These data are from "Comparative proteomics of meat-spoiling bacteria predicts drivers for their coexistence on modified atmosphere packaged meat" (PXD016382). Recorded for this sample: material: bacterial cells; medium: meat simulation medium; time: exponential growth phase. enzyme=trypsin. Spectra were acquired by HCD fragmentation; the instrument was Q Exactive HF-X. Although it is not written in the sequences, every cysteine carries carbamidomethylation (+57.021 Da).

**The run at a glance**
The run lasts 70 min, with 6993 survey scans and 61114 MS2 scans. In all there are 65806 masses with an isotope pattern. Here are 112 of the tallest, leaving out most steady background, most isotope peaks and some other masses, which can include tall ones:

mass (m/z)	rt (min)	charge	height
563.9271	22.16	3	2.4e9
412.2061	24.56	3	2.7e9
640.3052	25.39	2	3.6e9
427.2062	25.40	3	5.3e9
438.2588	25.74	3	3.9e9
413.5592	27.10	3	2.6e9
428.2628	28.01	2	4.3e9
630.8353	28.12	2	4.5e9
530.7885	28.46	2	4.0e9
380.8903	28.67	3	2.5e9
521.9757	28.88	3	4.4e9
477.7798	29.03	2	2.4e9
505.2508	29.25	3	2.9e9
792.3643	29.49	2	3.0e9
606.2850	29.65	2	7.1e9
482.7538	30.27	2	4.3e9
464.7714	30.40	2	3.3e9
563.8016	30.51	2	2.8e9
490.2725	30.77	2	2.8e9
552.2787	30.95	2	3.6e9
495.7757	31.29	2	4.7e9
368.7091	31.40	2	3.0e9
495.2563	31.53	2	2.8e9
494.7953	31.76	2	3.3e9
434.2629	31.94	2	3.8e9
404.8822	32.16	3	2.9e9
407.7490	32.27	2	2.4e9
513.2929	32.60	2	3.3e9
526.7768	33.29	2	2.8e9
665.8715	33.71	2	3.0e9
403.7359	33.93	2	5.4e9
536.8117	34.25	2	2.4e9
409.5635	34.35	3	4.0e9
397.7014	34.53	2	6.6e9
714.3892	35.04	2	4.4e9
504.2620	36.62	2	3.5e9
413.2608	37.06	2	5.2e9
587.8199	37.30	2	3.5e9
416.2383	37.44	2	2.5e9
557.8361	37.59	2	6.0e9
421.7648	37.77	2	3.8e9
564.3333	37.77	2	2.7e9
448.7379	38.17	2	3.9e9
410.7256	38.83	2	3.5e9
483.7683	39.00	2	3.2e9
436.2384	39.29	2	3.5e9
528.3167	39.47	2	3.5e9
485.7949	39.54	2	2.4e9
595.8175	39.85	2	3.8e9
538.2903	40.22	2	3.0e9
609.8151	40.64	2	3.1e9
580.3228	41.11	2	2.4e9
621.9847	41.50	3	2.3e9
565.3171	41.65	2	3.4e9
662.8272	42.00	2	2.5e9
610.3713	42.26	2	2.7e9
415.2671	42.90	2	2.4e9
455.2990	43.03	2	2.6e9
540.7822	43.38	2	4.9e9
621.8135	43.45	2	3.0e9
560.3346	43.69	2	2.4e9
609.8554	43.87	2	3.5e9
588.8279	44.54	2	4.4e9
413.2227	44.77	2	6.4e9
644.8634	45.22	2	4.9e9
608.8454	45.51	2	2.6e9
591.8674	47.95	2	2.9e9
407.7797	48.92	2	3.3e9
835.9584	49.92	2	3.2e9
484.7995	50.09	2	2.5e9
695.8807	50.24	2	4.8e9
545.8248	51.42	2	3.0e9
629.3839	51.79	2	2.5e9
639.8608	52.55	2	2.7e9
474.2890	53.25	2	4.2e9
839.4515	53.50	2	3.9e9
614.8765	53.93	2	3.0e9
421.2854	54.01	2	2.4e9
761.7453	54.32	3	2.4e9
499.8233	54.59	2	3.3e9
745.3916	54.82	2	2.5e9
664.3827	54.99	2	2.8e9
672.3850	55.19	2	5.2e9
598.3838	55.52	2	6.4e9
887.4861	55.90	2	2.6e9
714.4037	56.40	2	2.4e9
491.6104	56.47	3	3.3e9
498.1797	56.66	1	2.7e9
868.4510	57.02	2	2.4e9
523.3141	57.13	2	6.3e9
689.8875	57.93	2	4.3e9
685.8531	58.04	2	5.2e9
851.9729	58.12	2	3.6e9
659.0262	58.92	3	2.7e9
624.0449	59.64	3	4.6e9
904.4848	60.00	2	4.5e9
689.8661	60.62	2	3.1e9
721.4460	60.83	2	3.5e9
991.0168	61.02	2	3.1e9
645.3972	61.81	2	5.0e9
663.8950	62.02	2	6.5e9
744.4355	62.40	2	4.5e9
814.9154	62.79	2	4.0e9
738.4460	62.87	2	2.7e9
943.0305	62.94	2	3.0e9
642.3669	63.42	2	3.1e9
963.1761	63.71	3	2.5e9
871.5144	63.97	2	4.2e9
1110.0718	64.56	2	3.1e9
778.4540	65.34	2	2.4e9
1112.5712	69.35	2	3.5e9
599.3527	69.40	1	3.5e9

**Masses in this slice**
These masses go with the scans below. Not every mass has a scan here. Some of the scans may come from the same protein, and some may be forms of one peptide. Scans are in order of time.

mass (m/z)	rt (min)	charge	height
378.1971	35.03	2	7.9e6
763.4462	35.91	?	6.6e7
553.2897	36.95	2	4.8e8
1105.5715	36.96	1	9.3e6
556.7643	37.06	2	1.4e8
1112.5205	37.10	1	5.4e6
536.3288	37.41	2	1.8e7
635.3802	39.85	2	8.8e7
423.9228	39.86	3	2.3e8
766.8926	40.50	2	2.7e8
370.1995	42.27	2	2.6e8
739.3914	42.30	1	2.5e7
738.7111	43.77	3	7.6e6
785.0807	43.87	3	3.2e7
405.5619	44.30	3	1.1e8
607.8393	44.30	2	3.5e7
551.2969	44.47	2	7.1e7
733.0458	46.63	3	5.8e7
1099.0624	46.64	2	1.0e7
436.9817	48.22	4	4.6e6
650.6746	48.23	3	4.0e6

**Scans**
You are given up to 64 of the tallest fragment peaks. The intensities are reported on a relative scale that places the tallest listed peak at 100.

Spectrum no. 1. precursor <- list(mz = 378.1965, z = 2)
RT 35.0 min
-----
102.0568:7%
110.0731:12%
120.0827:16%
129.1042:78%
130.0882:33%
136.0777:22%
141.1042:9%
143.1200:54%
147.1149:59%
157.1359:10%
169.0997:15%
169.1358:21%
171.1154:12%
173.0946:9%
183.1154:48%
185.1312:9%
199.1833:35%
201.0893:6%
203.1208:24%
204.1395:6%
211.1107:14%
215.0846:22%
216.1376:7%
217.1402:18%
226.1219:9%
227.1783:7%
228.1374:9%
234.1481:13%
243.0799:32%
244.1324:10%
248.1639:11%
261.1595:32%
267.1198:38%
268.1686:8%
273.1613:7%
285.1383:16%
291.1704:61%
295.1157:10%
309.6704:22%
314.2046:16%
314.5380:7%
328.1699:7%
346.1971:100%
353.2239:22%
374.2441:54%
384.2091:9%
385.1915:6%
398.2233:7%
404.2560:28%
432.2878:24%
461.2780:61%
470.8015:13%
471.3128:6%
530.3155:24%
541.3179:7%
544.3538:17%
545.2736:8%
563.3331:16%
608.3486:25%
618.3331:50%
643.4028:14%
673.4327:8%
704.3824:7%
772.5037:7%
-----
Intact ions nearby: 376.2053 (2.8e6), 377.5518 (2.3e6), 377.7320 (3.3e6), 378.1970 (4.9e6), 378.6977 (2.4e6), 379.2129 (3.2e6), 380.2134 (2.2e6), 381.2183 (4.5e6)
Peptide: M[Oxidation]FGLGSK
Confidence in the match: 99%
Next best: none close
Protein: Cell shape-determining protein MreB (mreB, A0A2R8A132)
Peak labels:
immonium F	120.0827
y1-H2O	129.1042
y1-NH3	130.0882
y1	147.1149
y2-H2O	216.1376
int(GLG)	228.1374
y2	234.1481
a2	267.1198
y3-H2O	273.1613
y3	291.1704
b2	295.1157
precursor-CH4SO²⁺	346.1971
y4	404.2560
y5	461.2780
y6	608.3486

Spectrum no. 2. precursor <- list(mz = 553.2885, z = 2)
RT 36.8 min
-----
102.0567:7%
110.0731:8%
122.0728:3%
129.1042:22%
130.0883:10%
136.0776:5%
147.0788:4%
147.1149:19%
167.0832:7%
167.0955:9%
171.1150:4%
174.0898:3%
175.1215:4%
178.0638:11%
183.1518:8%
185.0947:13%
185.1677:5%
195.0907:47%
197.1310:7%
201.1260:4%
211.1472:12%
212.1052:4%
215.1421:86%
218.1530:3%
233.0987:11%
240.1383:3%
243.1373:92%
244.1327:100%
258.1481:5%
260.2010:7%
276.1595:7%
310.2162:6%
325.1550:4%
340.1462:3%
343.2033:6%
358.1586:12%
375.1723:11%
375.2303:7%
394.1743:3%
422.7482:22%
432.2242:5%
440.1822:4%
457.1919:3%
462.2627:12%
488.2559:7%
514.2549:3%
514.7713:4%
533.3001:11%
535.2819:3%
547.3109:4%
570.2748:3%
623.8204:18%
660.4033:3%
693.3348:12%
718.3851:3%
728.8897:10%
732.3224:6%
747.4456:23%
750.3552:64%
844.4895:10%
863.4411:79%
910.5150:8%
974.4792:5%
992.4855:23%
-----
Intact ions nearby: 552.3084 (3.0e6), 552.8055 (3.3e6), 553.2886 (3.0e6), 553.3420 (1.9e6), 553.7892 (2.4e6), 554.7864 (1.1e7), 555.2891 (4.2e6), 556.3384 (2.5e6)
Peptide: IEIGCASVEK
Confidence in the match: 99%
Next best: none close
Protein: Cell shape-determining protein MreB (mreB, A0A2R8A132)
Peak labels:
immonium E	102.0567
y1-H2O	129.1042
y1-NH3	130.0883
y1	147.1149
int(IG)	171.1150
a2	215.1421
b2	243.1373
y2-H2O	258.1481
y2	276.1595
y3	375.2303
y8²⁺	432.2242
y4	462.2627
y5	533.3001
y6	693.3348
y7	750.3552
y8	863.4411
y9-H2O	974.4792
y9	992.4855
Further peaks fit a co-eluting peptide: GHYPNYILK (2+, m/z 552.80): b2 195.0907, y2 260.2010, b3 358.1586, b6 732.3224, y6 747.4456, y7 910.5150

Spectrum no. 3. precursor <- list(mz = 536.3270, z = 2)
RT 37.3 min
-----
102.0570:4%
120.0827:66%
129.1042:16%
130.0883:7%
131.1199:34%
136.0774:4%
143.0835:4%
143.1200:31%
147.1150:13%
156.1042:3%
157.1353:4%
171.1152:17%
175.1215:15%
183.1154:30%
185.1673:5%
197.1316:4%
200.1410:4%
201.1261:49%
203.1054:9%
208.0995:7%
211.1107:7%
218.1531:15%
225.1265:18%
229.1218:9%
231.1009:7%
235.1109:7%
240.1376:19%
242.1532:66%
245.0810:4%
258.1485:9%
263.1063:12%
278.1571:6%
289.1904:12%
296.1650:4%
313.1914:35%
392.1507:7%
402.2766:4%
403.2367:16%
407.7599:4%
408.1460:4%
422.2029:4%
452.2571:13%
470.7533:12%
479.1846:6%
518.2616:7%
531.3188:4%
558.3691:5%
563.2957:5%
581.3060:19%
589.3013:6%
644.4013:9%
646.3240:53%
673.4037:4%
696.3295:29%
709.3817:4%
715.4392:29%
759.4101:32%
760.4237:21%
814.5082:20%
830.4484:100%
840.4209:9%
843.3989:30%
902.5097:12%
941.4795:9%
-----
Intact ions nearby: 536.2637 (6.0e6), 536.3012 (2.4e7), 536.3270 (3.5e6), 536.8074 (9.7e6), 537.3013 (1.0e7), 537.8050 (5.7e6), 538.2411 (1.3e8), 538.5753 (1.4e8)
Peptide: GSIVAIRPMK
Confidence in the match: 85%
Next best: none close
Protein: Cell shape-determining protein MreB (mreB, A0A2R8A132)
Peak labels:
y1-H2O	129.1042
y1-NH3	130.0883
y1	147.1150
b3-H2O	240.1376
b3	258.1485
y2	278.1571
y7²⁺	407.7599
y4	531.3188
y5	644.4013
y6	715.4392
y7	814.5082

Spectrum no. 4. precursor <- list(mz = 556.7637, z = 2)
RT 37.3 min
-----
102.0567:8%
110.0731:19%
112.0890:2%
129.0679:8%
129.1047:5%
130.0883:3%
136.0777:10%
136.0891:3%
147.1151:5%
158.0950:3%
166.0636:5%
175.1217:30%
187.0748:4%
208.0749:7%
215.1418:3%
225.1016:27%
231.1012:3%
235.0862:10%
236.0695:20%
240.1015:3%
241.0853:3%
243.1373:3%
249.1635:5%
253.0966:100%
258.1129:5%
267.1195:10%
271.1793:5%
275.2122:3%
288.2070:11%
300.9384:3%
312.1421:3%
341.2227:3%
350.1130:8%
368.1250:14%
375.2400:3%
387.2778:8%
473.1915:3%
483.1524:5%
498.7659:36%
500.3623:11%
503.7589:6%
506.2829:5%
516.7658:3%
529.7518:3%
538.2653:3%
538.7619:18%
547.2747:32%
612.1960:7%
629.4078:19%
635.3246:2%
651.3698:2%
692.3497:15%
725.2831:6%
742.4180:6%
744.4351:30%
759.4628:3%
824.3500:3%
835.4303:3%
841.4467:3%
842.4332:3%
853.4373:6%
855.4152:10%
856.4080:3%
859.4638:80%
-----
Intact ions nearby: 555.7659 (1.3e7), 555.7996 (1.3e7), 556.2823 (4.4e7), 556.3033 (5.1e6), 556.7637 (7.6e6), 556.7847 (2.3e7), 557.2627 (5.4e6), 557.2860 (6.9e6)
Peptide: AGEYGEMSIR
Confidence in the match: 99%
Next best: none close
Protein: Cell shape-determining protein MreB (mreB, A0A2R8A132)
Peak labels:
immonium E	102.0567
immonium R-NH3	112.0890
b2	129.0679
immonium Y	136.0777
y1-NH3	158.0950
y1	175.1217
b3-H2O	240.1015
b3	258.1129
y2-NH3	271.1793
y2	288.2070
y3	375.2400
y4	506.2829
y5	635.3246
y6	692.3497
y7	855.4152
Further peaks fit a co-eluting peptide: DHDDELVLR (2+, m/z 556.28): b2 253.0966, b3 368.1250, y3 387.2778, b4 483.1524, y4 500.3623, b5 612.1960, y5 629.4078, b6 725.2831, y6 744.4351, b7 824.3500, y7 859.4638

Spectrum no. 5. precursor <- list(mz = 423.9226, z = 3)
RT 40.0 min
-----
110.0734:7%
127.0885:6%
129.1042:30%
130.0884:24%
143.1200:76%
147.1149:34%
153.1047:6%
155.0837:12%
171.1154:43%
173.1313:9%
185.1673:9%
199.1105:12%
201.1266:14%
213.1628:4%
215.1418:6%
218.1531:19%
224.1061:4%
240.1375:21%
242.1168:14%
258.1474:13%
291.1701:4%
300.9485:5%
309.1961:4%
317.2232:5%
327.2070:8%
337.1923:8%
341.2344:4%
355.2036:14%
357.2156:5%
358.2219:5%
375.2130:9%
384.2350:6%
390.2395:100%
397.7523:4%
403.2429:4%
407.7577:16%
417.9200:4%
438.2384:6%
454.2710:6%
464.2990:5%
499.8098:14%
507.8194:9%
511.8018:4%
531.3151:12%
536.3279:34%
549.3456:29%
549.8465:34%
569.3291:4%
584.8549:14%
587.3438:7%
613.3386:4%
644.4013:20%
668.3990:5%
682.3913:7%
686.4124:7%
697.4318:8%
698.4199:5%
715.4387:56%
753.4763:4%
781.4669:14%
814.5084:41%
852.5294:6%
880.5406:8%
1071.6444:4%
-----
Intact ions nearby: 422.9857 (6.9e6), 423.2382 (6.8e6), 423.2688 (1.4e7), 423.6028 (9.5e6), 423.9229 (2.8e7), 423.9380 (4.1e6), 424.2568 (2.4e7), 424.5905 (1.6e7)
Against scan 3, this peptide measures about 198.11 Da heavier. Shared peaks include that scan's y1, y4, y5, y6, y7 and y7²⁺.
Peptide: TPGSIVAIRPMK
Confidence in the match: 99%
Next best: none close
Protein: Cell shape-determining protein MreB (mreB, A0A2R8A132)
Peak labels:
y1-H2O	129.1042
y1-NH3	130.0884
y1	147.1149
a2	171.1154
b2	199.1105
int(PGS-H2O)	224.1061
int(GSI-H2O)	240.1375
int(PGS)	242.1168
int(GSI)	258.1474
int(AIR)	341.2344
int(PGSI)	355.2036
int(GSIV)	357.2156
y6²⁺	358.2219
y3	375.2130
y11³⁺	390.2395
y7²⁺	407.7577
precursor-H2O³⁺	417.9200
b5-H2O	438.2384
int(PGSIV)	454.2710
y8²⁺	464.2990
y9²⁺	507.8194
y4	531.3151
y10²⁺	536.3279
y11²⁺	584.8549
y5	644.4013
y6	715.4387
y7	814.5084
y10	1071.6444

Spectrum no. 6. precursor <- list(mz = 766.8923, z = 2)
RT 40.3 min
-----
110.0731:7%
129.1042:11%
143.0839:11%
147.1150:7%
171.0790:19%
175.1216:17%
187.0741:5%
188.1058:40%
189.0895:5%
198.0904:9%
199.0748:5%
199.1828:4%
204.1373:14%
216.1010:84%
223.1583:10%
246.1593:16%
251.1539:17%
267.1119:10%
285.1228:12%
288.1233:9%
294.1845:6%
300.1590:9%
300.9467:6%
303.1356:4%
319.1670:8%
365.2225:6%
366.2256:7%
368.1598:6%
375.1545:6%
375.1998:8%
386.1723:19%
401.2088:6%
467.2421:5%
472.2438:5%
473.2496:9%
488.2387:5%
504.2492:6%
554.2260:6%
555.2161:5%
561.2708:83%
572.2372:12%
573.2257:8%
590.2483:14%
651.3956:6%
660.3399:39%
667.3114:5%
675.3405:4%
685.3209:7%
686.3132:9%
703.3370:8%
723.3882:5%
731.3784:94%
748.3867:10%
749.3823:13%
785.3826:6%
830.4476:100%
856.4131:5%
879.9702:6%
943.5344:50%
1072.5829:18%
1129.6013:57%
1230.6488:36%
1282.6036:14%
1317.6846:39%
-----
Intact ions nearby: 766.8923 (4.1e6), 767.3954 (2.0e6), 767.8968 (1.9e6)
Peptide: NTSTGEIVAVGEEAR
Confidence in the match: 99%
Next best: none close
Protein: Cell shape-determining protein MreB (mreB, A0A2R8A132)
Peak labels:
int(TS-H2O)	171.0790
y1	175.1216
int(GE)	187.0741
a2	188.1058
int(TS)	189.0895
b2-H2O	198.0904
b2-NH3	199.0748
b2	216.1010
y2	246.1593
b3-H2O	285.1228
int(TGE)	288.1233
int(GEI)	300.1590
b3	303.1356
int(STGE)	375.1545
y3	375.1998
b4-H2O	386.1723
int(TGEI)	401.2088
y4	504.2492
y5	561.2708
b6-H2O	572.2372
b6-NH3	573.2257
b6	590.2483
y6	660.3399
a7	675.3405
b7-H2O	685.3209
b7-NH3	686.3132
b7	703.3370
y7	731.3784
b8-NH3	785.3826
y8	830.4476
b9-NH3	856.4131
y9	943.5344
y10	1072.5829
y11	1129.6013
y12	1230.6488
y13	1317.6846

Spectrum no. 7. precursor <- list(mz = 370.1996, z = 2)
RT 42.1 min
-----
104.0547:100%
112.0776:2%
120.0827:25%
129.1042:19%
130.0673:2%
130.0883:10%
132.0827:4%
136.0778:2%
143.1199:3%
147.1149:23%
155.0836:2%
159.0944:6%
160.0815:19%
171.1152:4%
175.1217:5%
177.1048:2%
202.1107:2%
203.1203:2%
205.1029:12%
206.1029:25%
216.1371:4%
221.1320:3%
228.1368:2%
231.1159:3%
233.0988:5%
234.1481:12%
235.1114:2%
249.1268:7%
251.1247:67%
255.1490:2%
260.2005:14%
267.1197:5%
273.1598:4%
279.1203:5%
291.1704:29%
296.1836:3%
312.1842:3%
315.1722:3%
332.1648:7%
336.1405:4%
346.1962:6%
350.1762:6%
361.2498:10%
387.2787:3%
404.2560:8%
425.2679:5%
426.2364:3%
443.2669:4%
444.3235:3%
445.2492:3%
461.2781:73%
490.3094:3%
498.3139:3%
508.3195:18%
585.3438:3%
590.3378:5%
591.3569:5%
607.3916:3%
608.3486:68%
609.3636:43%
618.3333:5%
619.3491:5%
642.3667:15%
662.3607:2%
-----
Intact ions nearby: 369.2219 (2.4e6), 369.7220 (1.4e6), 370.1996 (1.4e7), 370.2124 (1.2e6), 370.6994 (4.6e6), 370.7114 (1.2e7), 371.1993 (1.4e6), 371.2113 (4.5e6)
Against scan 1, the neutral mass is about 15.99 Da lighter. Shared peaks include that scan's y1, y2, y3, y4, y5 and y6. Shifted by that mass: scan 1's b2 to 279.1203.
Peptide: MFGLGSK
Confidence in the match: 99%
Next best: none close
Protein: Cell shape-determining protein MreB (mreB, A0A2R8A132)
Peak labels:
immonium M	104.0547
immonium F	120.0827
y1-H2O	129.1042
y1-NH3	130.0883
int(GL-CO)	143.1199
y1	147.1149
int(GL)	171.1152
y2-H2O	216.1371
int(GLG)	228.1368
y2	234.1481
a2	251.1247
y3-H2O	273.1598
b2	279.1203
y3	291.1704
int(GLGS)	315.1722
b3	336.1405
y4	404.2560
y5-H2O	443.2669
y5	461.2781
y6-H2O	590.3378
y6	608.3486

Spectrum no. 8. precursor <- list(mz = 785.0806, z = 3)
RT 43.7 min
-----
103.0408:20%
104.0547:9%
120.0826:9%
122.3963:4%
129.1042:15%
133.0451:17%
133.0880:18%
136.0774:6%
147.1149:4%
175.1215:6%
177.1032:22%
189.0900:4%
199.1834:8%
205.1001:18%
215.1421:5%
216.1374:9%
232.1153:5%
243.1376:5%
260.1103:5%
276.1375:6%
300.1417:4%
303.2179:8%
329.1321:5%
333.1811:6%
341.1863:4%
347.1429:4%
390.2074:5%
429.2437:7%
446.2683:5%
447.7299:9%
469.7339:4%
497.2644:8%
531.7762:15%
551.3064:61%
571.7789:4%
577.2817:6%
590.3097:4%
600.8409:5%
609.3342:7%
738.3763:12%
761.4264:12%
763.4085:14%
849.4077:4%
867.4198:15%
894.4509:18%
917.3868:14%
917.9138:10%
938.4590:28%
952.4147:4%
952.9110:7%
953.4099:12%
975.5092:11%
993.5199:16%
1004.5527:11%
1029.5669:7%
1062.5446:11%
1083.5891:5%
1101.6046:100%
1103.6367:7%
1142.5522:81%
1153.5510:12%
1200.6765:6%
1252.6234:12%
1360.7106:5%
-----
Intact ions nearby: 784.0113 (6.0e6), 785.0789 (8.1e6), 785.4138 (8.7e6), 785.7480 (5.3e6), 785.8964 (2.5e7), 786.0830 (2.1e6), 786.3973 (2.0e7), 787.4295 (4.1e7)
Peptide: TSSKPYVMVCVPSGVTEVEKR
Confidence in the match: 99%
Next best: none close
Protein: Cell shape-determining protein MreB (mreB, A0A2R8A132)
Peak labels:
immonium M	104.0547
immonium C(cam)	133.0451
immonium Y	136.0774
y1	175.1215
b2	189.0900
int(SK)	216.1374
int(VC-CO)	232.1153
int(VC)	260.1103
y2	303.2179
int(VPSG)	341.1863
int(VTEV)	429.2437
b8²⁺	447.7299
b9²⁺	497.2644
y10²⁺	551.3064
b10²⁺	577.2817
int(PYVMV)	590.3097
y11²⁺	600.8409
y6	761.4264
b7	763.4085
b8	894.4509
y17²⁺	975.5092
b9	993.5199
y9	1004.5527
y10-H2O	1083.5891
y10	1101.6046
b10	1153.5510
y11	1200.6765
b11	1252.6234
y12	1360.7106

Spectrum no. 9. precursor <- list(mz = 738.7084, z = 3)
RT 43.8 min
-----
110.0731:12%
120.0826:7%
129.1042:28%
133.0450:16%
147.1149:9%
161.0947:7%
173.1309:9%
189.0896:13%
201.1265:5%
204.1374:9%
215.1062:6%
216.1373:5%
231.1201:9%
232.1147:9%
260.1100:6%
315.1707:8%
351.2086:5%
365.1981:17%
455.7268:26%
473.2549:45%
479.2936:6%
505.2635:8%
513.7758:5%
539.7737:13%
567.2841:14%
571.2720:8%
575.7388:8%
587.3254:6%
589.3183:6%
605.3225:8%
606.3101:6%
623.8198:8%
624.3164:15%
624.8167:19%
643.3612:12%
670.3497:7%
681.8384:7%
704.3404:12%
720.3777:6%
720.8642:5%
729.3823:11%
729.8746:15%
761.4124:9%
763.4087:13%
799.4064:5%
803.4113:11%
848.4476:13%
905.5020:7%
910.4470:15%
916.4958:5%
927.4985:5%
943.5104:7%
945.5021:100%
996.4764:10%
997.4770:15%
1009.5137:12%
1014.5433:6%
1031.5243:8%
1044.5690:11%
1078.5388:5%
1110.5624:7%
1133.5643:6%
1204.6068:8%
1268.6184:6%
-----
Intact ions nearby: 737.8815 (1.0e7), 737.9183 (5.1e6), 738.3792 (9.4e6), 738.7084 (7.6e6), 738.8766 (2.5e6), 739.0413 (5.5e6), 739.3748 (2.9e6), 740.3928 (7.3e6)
Peptide: TSSKPYVM[Oxidation]VCVPSGVTEVEK picked at isotope +1
Confidence in the match: 99%
Next best: none close
Protein: Cell shape-determining protein MreB (mreB, A0A2R8A132)
Peak labels:
y1-H2O	129.1042
immonium C(cam)	133.0450
y1	147.1149
a2	161.0947
int(VT-CO)	173.1309
b2	189.0896
int(VT)	201.1265
int(SK)	216.1373
int(VC-CO)	232.1147
int(VC)	260.1100
b8²⁺	455.7268
y9²⁺	473.2549
b9²⁺	505.2635
y5	605.3225
y7	761.4124
b7	763.4087
y8	848.4476
b8	910.4470
y9-H2O	927.4985
y9	945.5021
b9	1009.5137
y10	1044.5690
y11	1204.6068
b11	1268.6184

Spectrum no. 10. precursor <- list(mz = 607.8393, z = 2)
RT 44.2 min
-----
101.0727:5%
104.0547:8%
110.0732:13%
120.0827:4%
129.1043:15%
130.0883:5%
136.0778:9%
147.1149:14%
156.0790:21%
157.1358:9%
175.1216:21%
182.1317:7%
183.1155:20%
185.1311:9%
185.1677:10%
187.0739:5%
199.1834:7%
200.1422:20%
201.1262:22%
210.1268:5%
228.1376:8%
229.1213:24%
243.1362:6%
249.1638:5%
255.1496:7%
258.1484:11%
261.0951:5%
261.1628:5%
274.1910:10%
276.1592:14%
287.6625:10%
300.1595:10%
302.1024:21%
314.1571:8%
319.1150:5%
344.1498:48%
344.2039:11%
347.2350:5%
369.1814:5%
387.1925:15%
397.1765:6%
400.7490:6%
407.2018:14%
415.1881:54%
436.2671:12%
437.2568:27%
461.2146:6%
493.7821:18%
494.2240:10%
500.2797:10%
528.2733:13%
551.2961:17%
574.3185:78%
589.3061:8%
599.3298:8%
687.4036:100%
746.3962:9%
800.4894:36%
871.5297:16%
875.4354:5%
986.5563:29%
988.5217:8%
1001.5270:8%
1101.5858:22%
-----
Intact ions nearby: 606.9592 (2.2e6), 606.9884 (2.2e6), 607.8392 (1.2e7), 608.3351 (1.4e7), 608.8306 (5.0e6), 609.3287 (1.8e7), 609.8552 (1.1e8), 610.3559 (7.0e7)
Peptide: LDDAIIHYVR
Confidence in the match: 99%
Next best: none close
Protein: Cell shape-determining protein MreB (mreB, A0A2R8A132)
Peak labels:
immonium H	110.0732
immonium Y	136.0778
int(AI-CO)	157.1358
y1	175.1216
int(AI)	185.1311
int(DA)	187.0739
a2	201.1262
b2	229.1213
y2	274.1910
int(DAI)	300.1595
int(DDA)	302.1024
b3	344.1498
y5²⁺	344.2039
a4	387.1925
b4-H2O	397.1765
y6²⁺	400.7490
b4	415.1881
y7²⁺	436.2671
y3	437.2568
y8²⁺	493.7821
a5	500.2797
b5	528.2733
y9²⁺	551.2961
y4	574.3185
precursor-NH3²⁺	599.3298
y5	687.4036
y6	800.4894
y7	871.5297
y8	986.5563
y9	1101.5858

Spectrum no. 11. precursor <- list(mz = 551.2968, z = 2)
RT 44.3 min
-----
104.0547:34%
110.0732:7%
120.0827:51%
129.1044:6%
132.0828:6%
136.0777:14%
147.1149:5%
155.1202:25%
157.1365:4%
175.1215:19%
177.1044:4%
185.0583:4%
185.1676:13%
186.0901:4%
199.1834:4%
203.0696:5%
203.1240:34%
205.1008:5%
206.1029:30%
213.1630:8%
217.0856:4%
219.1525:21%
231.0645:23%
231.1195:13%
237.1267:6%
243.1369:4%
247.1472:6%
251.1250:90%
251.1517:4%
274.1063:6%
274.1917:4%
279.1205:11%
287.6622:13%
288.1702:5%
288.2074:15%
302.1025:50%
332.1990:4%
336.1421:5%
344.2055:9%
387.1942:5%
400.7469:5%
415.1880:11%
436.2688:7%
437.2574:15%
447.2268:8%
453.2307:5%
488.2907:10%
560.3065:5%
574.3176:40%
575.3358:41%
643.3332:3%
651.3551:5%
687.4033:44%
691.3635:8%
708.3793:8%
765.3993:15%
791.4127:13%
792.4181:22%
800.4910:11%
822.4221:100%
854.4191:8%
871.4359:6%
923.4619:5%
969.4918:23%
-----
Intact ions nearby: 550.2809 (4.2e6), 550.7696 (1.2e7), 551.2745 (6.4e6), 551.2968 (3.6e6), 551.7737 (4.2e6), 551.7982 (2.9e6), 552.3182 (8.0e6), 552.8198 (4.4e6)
Against scan 10, the neutral mass is about 113.09 Da lighter. The peaks in common include that scan's y2, y3, y4, y5, y5²⁺, y6, y6²⁺ and y7²⁺. Moved by the same mass: that scan's b3 to 231.0645 (b2 here), b4 to 302.1025 (b3 here), b5 to 415.1880 (b4 here).
Peptide: DDAIIHYVR
Confidence in the match: 99%
Next best: none close
Protein: Cell shape-determining protein MreB (mreB, A0A2R8A132)
Peak labels:
immonium H	110.0732
immonium Y	136.0777
y1	175.1215
a2	203.0696
b2	231.0645
a3	274.1063
y2	274.1917
y4²⁺	287.6622
b3	302.1025
y5²⁺	344.2055
a4	387.1942
y6²⁺	400.7469
b4	415.1880
y7²⁺	436.2688
y3	437.2574
y4	574.3176
y5	687.4033
y6	800.4910

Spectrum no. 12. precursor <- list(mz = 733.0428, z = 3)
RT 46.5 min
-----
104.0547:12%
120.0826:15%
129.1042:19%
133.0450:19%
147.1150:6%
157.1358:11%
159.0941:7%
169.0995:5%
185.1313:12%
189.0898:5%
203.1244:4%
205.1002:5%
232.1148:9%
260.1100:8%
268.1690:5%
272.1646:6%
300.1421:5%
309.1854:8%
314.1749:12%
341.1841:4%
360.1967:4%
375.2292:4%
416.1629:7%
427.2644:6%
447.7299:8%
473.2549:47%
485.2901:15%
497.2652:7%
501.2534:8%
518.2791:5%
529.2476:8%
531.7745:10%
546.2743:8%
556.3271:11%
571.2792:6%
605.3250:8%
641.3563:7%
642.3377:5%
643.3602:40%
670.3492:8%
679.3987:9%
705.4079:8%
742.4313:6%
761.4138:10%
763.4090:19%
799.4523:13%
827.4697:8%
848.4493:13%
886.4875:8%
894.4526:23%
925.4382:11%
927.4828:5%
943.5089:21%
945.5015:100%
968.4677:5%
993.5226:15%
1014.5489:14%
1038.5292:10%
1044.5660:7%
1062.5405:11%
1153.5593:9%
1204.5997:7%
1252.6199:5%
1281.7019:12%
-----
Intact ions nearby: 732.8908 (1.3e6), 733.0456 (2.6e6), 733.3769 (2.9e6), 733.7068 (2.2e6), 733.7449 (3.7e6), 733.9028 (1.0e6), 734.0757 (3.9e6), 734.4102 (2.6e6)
Relative to scan 8, the neutral mass is about 156.11 Da lighter. The peaks in common include that scan's b2, b7, b8, b8²⁺, b9, b9²⁺, b10 and b11. Moved by the same mass, divided by the ion's charge: scan 8's y6 to 605.3250 (y5 here), y9 to 848.4493 (y8 here), y10 to 945.5015 (y9 here), y10²⁺ to 473.2549 (y9²⁺ here), y11 to 1044.5660 (y10 here).
Peptide: TSSKPYVMVCVPSGVTEVEK
Confidence in the match: 99%
Next best: none close
Protein: Cell shape-determining protein MreB (mreB, A0A2R8A132)
Peak labels:
immonium M	104.0547
y1-H2O	129.1042
immonium C(cam)	133.0450
y1	147.1150
b2	189.0898
int(VC-CO)	232.1148
int(VC)	260.1100
int(VPSG)	341.1841
int(PYV)	360.1967
y3	375.2292
b8²⁺	447.7299
y9²⁺	473.2549
b9²⁺	497.2652
int(PSGVTE)	571.2792
y5	605.3250
y18³⁺	670.3492
y7	761.4138
b7	763.4090
y8	848.4493
b8	894.4526
y9	945.5015
b9	993.5226
y10	1044.5660
b10	1153.5593
y11	1204.5997
b11	1252.6199
Further peaks fit a co-eluting peptide: FGGGNILMKPAVAGSGVSAGGPVR (3+, m/z 733.74): b2 205.1002, y5 485.2901, b6 546.2743, y6 556.3271, y7 643.3602, y8 742.4313, y9 799.4523, y10 886.4875, y11 943.5089, y12 1014.5489, y15 1281.7019

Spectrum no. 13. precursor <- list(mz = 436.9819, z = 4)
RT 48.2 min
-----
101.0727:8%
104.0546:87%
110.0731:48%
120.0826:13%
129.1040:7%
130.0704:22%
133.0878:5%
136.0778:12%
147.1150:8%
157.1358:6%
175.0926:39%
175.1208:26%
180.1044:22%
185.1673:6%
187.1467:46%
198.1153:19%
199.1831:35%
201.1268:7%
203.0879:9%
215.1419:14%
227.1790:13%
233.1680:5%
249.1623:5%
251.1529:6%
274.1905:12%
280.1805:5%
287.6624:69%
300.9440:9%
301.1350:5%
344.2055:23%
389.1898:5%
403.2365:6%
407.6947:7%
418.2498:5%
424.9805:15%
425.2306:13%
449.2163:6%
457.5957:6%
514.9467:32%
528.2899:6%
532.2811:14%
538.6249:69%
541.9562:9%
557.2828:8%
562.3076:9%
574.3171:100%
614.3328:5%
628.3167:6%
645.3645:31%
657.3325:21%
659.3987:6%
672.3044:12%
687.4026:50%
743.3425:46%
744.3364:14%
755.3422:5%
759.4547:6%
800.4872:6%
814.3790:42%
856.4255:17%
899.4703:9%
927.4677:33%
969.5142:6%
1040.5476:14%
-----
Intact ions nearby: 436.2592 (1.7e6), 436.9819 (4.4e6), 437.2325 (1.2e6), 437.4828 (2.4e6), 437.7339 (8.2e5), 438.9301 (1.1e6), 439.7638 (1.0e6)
Against scan 10, this peptide measures about 530.23 Da heavier. The peaks in common include that scan's y1, y2, y4, y5, y5²⁺ and y6.
Peptide: MAGDRLDDAIIHYVR
Confidence in the match: 99%
Next best: none close
Protein: Cell shape-determining protein MreB (mreB, A0A2R8A132)
Peak labels:
immonium M	104.0546
immonium H	110.0731
immonium Y	136.0778
a2	175.0926
y1	175.1208
int(II-CO)	199.1831
b2	203.0879
int(II)	227.1790
int(IH)	251.1529
y2	274.1905
y4²⁺	287.6624
int(HY)	301.1350
y5²⁺	344.2055
y11³⁺	457.5957
y13³⁺	514.9467
y14³⁺	538.6249
y4	574.3171
y5	687.4026
y6	800.4872

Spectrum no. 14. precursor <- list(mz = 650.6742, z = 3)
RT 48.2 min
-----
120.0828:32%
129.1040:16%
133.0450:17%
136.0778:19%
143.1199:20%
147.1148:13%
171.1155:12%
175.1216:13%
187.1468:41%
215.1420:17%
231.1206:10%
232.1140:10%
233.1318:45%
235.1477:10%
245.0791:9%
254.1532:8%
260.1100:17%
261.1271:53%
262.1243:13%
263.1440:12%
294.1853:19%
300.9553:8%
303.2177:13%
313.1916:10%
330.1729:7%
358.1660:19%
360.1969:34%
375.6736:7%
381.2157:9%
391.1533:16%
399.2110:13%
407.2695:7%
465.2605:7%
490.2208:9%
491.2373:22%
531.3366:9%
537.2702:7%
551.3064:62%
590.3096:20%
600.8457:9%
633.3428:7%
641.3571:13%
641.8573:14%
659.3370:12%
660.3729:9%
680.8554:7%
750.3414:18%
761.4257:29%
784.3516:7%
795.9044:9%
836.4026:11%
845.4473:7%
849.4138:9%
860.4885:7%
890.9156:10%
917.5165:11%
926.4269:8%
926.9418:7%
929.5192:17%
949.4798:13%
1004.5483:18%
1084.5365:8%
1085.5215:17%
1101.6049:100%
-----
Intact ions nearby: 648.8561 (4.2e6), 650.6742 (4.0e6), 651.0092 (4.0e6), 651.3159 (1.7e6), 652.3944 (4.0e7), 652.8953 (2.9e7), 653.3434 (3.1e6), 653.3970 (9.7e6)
Compared with scan 8, the neutral mass is about 403.22 Da lighter. The peaks in common include that scan's y1, y2, y6, y9, y10, y10²⁺ and y11²⁺. Shifted by that mass: scan 8's b7 to 360.1969 (b3 here), b8 to 491.2373 (b4 here), b9 to 590.3096 (b5 here), b10 to 750.3414 (b6 here), b11 to 849.4138 (b7 here).
Peptide: PYVMVCVPSGVTEVEKR
Confidence in the match: 99%
Next best: none close
Protein: Cell shape-determining protein MreB (mreB, A0A2R8A132)
Peak labels:
immonium C(cam)	133.0450
immonium Y	136.0778
y1	175.1216
int(VM)	231.1206
int(VC-CO)	232.1140
a2	233.1318
int(YV-CO)	235.1477
int(VC)	260.1100
b2	261.1271
int(YV)	263.1440
y2	303.2177
int(VTE)	330.1729
int(EVE)	358.1660
b3	360.1969
y6²⁺	381.2157
int(MVC)	391.1533
int(VMVC)	490.2208
b4	491.2373
y4	531.3366
y10²⁺	551.3064
b5	590.3096
y11²⁺	600.8457
y5	660.3729
y12²⁺	680.8554
b6	750.3414
y6	761.4257
y14²⁺	795.9044
y15²⁺	845.4473
b7	849.4138
y7	860.4885
y8	917.5165
y9	1004.5483
y10	1101.6049

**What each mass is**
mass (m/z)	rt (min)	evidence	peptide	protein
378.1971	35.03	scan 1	M[Oxidation]FGLGSK	mreB
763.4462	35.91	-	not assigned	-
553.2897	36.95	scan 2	IEIGCASVEK	mreB
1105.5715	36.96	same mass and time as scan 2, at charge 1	IEIGCASVEK	mreB
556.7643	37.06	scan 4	AGEYGEMSIR	mreB
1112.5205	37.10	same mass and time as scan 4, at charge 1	AGEYGEMSIR	mreB
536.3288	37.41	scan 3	GSIVAIRPMK	mreB
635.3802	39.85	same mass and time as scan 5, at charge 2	TPGSIVAIRPMK	mreB
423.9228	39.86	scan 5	TPGSIVAIRPMK	mreB
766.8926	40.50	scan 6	NTSTGEIVAVGEEAR	mreB
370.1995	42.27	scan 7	MFGLGSK	mreB
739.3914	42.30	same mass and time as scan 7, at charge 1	MFGLGSK	mreB
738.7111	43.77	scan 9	TSSKPYVM[Oxidation]VCVPSGVTEVEK picked at isotope +1	mreB
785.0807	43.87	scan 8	TSSKPYVMVCVPSGVTEVEKR	mreB
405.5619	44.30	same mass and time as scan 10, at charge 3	LDDAIIHYVR	mreB
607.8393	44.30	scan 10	LDDAIIHYVR	mreB
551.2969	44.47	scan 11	DDAIIHYVR	mreB
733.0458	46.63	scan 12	TSSKPYVMVCVPSGVTEVEK	mreB
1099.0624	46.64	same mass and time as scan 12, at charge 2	TSSKPYVMVCVPSGVTEVEK	mreB
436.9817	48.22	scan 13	MAGDRLDDAIIHYVR	mreB
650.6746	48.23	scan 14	PYVMVCVPSGVTEVEKR	mreB

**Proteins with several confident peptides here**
- Scans 1, 2, 3, 4, 5, 6, 7, 8, 9, 10, 11, 12, 13 and 14: 12 peptides of Cell shape-determining protein MreB (mreB, A0A2R8A132). These scans cover residues 1-7, 38-52, 58-69, 94-114, 179-193 and 210-229 of its 337 residues.